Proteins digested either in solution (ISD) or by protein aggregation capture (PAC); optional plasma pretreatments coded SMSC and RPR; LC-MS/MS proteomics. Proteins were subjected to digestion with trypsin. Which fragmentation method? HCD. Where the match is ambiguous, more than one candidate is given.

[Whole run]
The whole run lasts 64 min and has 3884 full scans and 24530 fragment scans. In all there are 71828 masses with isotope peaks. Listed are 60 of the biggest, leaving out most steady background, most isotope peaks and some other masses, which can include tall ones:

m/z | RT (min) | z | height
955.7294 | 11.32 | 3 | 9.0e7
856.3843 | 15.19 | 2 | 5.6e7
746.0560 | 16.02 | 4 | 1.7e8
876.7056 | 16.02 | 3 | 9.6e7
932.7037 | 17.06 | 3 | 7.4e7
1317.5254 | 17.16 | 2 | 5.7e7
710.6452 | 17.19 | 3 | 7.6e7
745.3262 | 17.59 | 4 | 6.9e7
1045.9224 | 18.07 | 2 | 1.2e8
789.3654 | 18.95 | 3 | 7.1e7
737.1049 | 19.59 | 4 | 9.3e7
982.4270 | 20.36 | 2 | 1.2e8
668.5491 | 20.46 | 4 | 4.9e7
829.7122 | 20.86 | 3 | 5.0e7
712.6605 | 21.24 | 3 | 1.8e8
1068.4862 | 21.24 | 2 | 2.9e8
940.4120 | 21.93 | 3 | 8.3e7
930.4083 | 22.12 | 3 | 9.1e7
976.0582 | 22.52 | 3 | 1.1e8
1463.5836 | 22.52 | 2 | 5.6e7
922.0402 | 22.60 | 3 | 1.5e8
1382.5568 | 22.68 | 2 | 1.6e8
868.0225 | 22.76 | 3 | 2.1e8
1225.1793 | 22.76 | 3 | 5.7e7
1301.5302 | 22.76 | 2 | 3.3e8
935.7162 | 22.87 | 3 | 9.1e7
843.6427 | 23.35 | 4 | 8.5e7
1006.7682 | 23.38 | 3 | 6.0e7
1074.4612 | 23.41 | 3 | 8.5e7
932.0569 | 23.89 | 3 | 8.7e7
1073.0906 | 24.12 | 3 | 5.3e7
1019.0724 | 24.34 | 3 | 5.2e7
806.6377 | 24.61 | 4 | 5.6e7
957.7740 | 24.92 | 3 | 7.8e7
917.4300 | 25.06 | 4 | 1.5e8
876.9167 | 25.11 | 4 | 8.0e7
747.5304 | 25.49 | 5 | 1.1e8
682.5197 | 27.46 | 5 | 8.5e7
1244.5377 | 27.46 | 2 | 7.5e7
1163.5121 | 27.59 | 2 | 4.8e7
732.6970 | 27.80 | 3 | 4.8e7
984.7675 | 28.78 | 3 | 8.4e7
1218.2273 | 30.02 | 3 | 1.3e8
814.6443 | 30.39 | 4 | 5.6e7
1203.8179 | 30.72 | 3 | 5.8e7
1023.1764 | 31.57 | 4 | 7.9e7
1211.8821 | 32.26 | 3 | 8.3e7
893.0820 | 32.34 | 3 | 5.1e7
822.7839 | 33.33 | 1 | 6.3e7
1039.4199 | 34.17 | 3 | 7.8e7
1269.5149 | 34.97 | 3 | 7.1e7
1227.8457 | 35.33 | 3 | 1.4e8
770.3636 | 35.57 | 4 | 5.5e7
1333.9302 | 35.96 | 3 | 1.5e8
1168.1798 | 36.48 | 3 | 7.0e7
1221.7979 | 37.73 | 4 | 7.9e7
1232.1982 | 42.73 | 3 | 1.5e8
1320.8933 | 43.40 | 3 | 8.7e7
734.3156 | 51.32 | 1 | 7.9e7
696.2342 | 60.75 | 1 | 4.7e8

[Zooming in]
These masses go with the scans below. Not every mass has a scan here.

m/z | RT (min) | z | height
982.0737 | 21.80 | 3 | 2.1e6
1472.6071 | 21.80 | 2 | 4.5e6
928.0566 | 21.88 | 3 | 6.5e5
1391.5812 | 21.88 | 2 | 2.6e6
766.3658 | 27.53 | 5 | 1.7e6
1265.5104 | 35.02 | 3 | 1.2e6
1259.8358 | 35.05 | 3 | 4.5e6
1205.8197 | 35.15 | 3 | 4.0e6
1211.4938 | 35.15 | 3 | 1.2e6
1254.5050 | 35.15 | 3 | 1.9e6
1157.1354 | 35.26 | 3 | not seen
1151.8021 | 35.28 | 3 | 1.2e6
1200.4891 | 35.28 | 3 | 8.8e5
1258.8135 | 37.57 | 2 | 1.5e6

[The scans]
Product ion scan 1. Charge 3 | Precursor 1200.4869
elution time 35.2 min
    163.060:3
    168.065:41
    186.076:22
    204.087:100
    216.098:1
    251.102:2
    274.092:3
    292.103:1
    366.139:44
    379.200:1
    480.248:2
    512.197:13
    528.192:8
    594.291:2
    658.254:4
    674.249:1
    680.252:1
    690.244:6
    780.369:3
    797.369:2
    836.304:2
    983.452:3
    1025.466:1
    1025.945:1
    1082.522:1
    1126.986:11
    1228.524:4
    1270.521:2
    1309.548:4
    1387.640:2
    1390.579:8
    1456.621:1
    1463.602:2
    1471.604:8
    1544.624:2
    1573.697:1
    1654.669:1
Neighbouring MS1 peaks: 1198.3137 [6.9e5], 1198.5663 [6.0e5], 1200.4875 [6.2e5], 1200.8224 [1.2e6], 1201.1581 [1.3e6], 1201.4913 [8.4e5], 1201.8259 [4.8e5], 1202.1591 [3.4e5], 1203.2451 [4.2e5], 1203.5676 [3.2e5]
Matches:
  DYGSQEDFTQVWNTTMK, glycosylated (about 1550 Da of glycan, composition uncertain)	0.90
Peaks accounted for: oxonium HexNAc-2H2O at 168.065, oxonium HexNAc-H2O at 186.076, oxonium HexNAc at 204.087, internal SQ at 216.098, a2 at 251.102, oxonium HexHexNAc at 366.139, y3 at 379.200, y4 at 480.248, oxonium HexHexNAcFuc at 512.197, oxonium Hex2HexNAc at 528.192, y5 at 594.291, b6 at 680.252, y6 at 780.369, Y1^2 at 1126.986, Y2^2 at 1228.524, b11 at 1270.521, Y3^2 at 1309.548, Y4^2 at 1390.579, Y5^2 at 1471.604, b14-NH3 at 1654.669

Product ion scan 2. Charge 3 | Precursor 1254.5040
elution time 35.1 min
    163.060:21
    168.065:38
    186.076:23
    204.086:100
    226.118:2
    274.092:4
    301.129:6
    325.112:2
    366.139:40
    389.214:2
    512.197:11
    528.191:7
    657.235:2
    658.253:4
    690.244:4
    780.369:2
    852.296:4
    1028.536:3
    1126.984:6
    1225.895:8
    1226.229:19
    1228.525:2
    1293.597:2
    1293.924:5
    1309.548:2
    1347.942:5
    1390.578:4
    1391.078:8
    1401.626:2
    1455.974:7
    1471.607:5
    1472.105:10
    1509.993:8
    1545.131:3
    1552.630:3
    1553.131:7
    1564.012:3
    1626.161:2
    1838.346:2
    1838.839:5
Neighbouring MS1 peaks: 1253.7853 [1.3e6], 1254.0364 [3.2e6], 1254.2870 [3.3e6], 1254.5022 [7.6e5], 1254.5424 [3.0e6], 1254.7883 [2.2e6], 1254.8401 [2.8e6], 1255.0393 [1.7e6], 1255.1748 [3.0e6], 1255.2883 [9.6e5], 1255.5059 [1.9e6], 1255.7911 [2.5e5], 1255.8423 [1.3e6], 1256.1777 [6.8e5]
Matches: unknown

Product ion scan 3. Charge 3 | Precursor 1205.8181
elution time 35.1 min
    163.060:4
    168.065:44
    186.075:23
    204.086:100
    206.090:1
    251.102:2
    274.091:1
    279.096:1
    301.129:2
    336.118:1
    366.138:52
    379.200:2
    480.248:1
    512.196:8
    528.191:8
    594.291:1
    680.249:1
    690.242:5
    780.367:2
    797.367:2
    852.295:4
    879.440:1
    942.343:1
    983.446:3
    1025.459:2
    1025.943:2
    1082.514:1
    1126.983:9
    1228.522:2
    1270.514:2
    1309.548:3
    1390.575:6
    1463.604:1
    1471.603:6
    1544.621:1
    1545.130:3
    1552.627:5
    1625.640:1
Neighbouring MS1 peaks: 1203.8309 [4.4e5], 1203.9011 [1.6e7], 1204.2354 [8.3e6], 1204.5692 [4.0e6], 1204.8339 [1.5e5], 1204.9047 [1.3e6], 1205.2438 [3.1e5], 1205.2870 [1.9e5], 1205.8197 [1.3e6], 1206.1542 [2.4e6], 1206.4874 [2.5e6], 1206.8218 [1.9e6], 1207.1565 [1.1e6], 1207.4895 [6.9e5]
Matches:
  DYGSQEDFTQVWN[Glycan:HexNAc3Hex5Fuc1]TTMK	0.90
Peaks accounted for: oxonium HexNAc-2H2O at 168.065, oxonium HexNAc-H2O at 186.075, oxonium HexNAc at 204.086, a2 at 251.102, b2 at 279.096, internal WN at 301.129, b3 at 336.118, oxonium HexHexNAc at 366.138, y3 at 379.200, y4 at 480.248, oxonium HexHexNAcFuc at 512.196, oxonium Hex2HexNAc at 528.191, y5 at 594.291, b6 at 680.249, y6 at 780.367, y7 at 879.440, b8 at 942.343, Y1^2 at 1126.983, Y2^2 at 1228.522, b11 at 1270.514, Y3^2 at 1309.548, Y4^2 at 1390.575, Y5^2 at 1471.603, b13-H2O at 1552.627

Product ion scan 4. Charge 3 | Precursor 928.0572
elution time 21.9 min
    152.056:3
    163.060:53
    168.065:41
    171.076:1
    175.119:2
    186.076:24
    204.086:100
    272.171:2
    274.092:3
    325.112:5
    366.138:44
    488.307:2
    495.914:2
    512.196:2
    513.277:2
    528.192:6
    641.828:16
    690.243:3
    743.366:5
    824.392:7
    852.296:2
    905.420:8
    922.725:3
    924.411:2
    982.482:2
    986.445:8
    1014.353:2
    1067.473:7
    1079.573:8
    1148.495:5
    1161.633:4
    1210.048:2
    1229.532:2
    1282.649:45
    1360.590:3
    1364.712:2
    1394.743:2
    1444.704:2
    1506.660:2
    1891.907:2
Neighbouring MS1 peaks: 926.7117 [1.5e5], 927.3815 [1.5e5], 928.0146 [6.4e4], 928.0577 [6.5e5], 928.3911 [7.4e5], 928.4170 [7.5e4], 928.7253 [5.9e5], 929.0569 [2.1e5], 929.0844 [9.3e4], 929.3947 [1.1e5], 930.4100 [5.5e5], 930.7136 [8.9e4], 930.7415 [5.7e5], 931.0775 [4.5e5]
Matches: not identified

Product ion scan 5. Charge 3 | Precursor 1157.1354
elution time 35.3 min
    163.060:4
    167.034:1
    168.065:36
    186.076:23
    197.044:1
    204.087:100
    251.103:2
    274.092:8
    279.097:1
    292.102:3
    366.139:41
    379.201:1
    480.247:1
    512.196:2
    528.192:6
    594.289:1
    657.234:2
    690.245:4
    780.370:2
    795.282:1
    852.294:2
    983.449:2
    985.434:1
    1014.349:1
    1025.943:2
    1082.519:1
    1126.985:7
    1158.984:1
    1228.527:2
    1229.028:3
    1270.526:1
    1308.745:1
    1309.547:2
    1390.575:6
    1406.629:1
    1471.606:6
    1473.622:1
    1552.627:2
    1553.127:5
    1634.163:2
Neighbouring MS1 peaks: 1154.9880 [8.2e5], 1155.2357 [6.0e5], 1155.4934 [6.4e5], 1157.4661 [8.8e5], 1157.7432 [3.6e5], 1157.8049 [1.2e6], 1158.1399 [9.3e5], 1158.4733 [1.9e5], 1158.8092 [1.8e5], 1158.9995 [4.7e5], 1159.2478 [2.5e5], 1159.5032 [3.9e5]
Matches:
  DYGSQEDFTQVWNTTMK, glycosylated (about 1420 Da of glycan, composition uncertain)	0.90
Peaks accounted for: oxonium HexNAc-2H2O at 168.065, oxonium HexNAc-H2O at 186.076, oxonium HexNAc at 204.087, a2 at 251.103, b2 at 279.097, oxonium HexHexNAc at 366.139, y3 at 379.201, y4 at 480.247, oxonium Hex2HexNAc at 528.192, y5 at 594.289, y6 at 780.370, b7 at 795.282, Y1^2 at 1126.985, Y2^2 at 1228.527, Y2^2 iso1 at 1229.028, b11 at 1270.526, Y3^2 at 1309.547, Y4^2 at 1390.575, Y5^2 at 1471.606, b13-H2O at 1552.627

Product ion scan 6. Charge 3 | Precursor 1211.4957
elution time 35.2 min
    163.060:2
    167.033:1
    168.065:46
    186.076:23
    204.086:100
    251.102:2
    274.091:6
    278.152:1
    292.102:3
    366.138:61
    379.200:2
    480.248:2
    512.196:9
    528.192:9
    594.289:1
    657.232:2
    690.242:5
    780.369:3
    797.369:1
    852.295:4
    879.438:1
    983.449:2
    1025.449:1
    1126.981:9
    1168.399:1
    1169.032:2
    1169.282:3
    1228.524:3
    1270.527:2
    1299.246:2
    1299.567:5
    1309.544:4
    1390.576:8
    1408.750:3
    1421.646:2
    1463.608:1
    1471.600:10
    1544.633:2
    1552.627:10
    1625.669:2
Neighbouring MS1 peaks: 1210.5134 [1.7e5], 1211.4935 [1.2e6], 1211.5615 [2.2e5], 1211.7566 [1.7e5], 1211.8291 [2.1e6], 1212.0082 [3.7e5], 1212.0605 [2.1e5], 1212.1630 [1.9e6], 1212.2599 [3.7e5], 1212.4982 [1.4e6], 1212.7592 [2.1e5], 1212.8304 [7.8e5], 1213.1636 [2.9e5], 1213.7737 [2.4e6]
Matches:
  DYGSQEDFTQVWNTTMK carrying about 1582 Da of N-glycan of unsettled composition, taking the precursor as the M+1 isotope peak	0.90
Peaks accounted for: oxonium HexNAc-2H2O at 168.065, oxonium HexNAc-H2O at 186.076, oxonium HexNAc at 204.086, a2 at 251.102, y2 at 278.152, oxonium HexHexNAc at 366.138, y3 at 379.200, y4 at 480.248, oxonium Hex2HexNAc at 528.192, y5 at 594.289, y6 at 780.369, y7 at 879.438, Y0^2 at 1025.449, Y1^2 at 1126.981, Y2^2 at 1228.524, b11 at 1270.527, Y3^2 at 1309.544, Y4^2 at 1390.576, Y5^2 at 1471.600, b13-H2O at 1552.627

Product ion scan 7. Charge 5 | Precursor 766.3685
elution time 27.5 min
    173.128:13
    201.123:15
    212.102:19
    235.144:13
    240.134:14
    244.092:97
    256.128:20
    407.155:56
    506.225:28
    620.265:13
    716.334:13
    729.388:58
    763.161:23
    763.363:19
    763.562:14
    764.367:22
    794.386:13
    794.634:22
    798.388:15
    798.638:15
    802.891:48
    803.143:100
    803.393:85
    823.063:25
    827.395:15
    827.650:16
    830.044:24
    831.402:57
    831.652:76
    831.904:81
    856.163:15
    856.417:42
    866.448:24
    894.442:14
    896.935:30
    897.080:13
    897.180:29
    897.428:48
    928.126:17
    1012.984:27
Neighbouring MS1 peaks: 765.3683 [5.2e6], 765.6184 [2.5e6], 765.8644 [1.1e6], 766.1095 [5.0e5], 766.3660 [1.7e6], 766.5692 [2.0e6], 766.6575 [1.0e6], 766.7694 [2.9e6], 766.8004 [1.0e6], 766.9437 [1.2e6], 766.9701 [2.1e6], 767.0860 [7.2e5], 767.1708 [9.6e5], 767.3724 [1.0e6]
Matches:
  DQYVNPNSQTTLGQEKPSEQEMSEIKHPETINR	0.90
Peaks accounted for: b2 at 244.092, b3 at 407.155, b4 at 506.225, b5 at 620.265, y6 at 729.388, y21^3 at 823.063, y14^2 at 856.417, y7 at 866.448, y23^3 at 894.442, y24^3 at 928.126, y17^2 at 1012.984

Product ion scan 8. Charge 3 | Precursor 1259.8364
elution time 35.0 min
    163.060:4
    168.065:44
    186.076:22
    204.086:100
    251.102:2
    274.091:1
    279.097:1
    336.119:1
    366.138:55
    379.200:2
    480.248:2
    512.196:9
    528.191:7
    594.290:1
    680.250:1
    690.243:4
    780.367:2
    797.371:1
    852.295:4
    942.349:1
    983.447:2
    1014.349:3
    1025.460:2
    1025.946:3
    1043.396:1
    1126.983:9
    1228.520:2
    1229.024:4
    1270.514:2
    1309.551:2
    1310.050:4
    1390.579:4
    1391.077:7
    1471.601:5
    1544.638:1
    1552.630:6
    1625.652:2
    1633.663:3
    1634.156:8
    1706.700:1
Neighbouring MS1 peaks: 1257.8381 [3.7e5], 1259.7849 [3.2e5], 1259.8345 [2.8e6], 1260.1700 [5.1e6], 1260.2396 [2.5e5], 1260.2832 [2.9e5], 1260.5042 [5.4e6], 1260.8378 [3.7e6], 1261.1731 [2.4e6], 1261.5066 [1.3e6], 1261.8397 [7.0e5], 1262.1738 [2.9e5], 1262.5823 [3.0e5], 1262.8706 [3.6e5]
Matches:
  DYGSQEDFTQVWN[Glycan:HexNAc3Hex6Fuc1]TTMK	0.90
Peaks accounted for: oxonium HexNAc-2H2O at 168.065, oxonium HexNAc-H2O at 186.076, oxonium HexNAc at 204.086, a2 at 251.102, b2 at 279.097, b3 at 336.119, oxonium HexHexNAc at 366.138, y3 at 379.200, y4 at 480.248, oxonium HexHexNAcFuc at 512.196, oxonium Hex2HexNAc at 528.191, y5 at 594.290, b6 at 680.250, y6 at 780.367, b8 at 942.349, b9 at 1043.396, Y1^2 at 1126.983, Y2^2 at 1228.520, Y2^2 iso1 at 1229.024, b11 at 1270.514, Y3^2 at 1309.551, Y3^2 iso1 at 1310.050, Y4^2 at 1390.579, Y4^2 iso1 at 1391.077, Y5^2 at 1471.601, b13-H2O at 1552.630

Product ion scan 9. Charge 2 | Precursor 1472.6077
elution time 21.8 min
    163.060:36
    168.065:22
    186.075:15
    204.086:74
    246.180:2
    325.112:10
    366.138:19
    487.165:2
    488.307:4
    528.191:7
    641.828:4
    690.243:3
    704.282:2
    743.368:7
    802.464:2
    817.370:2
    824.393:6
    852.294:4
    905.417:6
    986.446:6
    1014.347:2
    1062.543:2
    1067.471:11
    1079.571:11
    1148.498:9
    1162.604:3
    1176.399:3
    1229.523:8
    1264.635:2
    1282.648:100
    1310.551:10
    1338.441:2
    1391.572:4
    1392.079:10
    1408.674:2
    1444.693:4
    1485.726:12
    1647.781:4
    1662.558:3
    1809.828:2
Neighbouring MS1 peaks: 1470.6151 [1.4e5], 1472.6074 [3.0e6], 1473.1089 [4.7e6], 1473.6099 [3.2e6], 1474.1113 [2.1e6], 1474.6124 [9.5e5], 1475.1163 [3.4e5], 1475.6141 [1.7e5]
Matches:
  YNNTVEIVK plus an N-glycan near 1865 Da; its composition is open	0.90
Peaks accounted for: oxonium HexNAc-2H2O at 168.065, oxonium HexNAc-H2O at 186.075, oxonium HexNAc at 204.086, y2 at 246.180, oxonium HexHexNAc at 366.138, y4 at 488.307, oxonium Hex2HexNAc at 528.191, Y1^2 at 641.828, b6-NH3 at 704.282, Y2^2 at 743.368, y7 at 802.464, b7-NH3 at 817.370, Y3^2 at 824.393, Y4^2 at 905.417, Y5^2 at 986.446, Y0 at 1079.571, Y1 at 1282.648, Y2 at 1485.726, Y3 at 1647.781, Y4 at 1809.828

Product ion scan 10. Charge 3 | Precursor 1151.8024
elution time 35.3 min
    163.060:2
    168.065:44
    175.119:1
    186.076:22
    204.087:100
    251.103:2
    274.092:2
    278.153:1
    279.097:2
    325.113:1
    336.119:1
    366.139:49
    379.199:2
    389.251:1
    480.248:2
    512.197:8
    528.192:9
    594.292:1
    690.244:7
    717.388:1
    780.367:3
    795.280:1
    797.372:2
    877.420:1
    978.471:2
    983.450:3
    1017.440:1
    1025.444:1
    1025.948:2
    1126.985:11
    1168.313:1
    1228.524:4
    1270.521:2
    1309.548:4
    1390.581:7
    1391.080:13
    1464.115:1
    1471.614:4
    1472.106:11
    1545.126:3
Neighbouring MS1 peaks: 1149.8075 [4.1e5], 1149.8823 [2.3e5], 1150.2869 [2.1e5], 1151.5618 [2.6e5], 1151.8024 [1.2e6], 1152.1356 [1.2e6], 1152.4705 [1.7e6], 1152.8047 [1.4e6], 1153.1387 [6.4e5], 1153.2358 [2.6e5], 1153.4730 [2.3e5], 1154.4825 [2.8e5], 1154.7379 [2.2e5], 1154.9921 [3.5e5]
Matches:
  DYGSQEDFTQVWN[Glycan:HexNAc3Hex4Fuc1]TTMK	0.90
Peaks accounted for: oxonium HexNAc-2H2O at 168.065, oxonium HexNAc-H2O at 186.076, oxonium HexNAc at 204.087, a2 at 251.103, y2 at 278.153, b2 at 279.097, b3 at 336.119, oxonium HexHexNAc at 366.139, y3 at 379.199, y4 at 480.248, oxonium HexHexNAcFuc at 512.197, oxonium Hex2HexNAc at 528.192, y5 at 594.292, y6 at 780.367, b7 at 795.280, Y0^2 at 1025.444, Y0^2 iso1 at 1025.948, Y1^2 at 1126.985, Y2^2 at 1228.524, b11 at 1270.521, Y3^2 at 1309.548, Y4^2 at 1390.581, Y4^2 iso1 at 1391.080, Y5^2 at 1471.614, Y5^2 iso1 at 1472.106

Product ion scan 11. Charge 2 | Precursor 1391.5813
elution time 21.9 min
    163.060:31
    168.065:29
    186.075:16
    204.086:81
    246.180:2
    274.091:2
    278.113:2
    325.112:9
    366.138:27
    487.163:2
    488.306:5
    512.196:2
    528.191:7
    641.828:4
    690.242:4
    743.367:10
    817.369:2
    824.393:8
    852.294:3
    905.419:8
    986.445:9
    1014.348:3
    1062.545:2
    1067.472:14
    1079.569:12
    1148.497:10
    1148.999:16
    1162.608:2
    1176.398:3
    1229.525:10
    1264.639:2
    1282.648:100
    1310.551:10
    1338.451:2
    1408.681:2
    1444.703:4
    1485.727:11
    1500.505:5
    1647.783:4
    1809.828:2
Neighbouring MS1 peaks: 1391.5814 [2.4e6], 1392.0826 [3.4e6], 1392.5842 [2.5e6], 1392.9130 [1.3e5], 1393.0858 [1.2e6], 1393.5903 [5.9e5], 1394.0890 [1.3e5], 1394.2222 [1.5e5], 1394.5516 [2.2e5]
Matches:
  YNNTVEIVK plus an N-glycan near 1703 Da; its composition is open	0.90
Peaks accounted for: oxonium HexNAc-2H2O at 168.065, oxonium HexNAc-H2O at 186.075, oxonium HexNAc at 204.086, y2 at 246.180, b2 at 278.113, oxonium HexHexNAc at 366.138, y4 at 488.306, oxonium Hex2HexNAc at 528.191, Y1^2 at 641.828, Y2^2 at 743.367, b7-NH3 at 817.369, Y3^2 at 824.393, Y4^2 at 905.419, Y5^2 at 986.445, Y0 at 1079.569, Y1 at 1282.648, Y2 at 1485.727, Y3 at 1647.783, Y4 at 1809.828

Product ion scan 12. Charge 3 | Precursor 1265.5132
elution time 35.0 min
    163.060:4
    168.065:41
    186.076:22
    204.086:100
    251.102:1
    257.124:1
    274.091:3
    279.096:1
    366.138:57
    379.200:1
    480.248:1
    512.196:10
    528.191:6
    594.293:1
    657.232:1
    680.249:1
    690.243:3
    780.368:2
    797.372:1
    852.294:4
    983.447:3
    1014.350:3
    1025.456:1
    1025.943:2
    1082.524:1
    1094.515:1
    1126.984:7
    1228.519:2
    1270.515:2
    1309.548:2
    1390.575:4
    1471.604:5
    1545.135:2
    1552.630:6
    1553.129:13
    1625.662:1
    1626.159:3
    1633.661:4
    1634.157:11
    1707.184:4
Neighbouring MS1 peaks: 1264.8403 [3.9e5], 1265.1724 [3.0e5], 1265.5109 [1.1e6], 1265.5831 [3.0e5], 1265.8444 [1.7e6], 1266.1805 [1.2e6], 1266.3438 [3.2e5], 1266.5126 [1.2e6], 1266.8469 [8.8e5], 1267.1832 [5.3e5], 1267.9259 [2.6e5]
Matches: no confident match

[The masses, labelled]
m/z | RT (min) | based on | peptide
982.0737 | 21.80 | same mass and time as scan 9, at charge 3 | YNNTVEIVK, glycosylated (about 1865 Da of glycan, composition uncertain)
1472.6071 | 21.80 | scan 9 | YNNTVEIVK, glycosylated (about 1865 Da of glycan, composition uncertain)
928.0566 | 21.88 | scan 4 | unknown
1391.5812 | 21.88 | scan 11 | YNNTVEIVK, glycosylated (about 1703 Da of glycan, composition uncertain)
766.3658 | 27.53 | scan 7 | DQYVNPNSQTTLGQEKPSEQEMSEIKHPETINR
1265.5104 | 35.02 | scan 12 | unknown
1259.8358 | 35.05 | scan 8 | DYGSQEDFTQVWN[Glycan:HexNAc3Hex6Fuc1]TTMK
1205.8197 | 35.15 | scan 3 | DYGSQEDFTQVWN[Glycan:HexNAc3Hex5Fuc1]TTMK
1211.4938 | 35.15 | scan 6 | DYGSQEDFTQVWNTTMK, glycosylated (about 1582 Da of glycan, composition uncertain), taking the precursor as the M+1 isotope peak
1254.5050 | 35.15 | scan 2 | unknown
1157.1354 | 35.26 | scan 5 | DYGSQEDFTQVWNTTMK with an N-glycan of about 1420 Da, composition not settled
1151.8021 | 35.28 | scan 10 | DYGSQEDFTQVWN[Glycan:HexNAc3Hex4Fuc1]TTMK
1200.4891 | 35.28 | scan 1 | DYGSQEDFTQVWNTTMK with an N-glycan of about 1550 Da, composition not settled
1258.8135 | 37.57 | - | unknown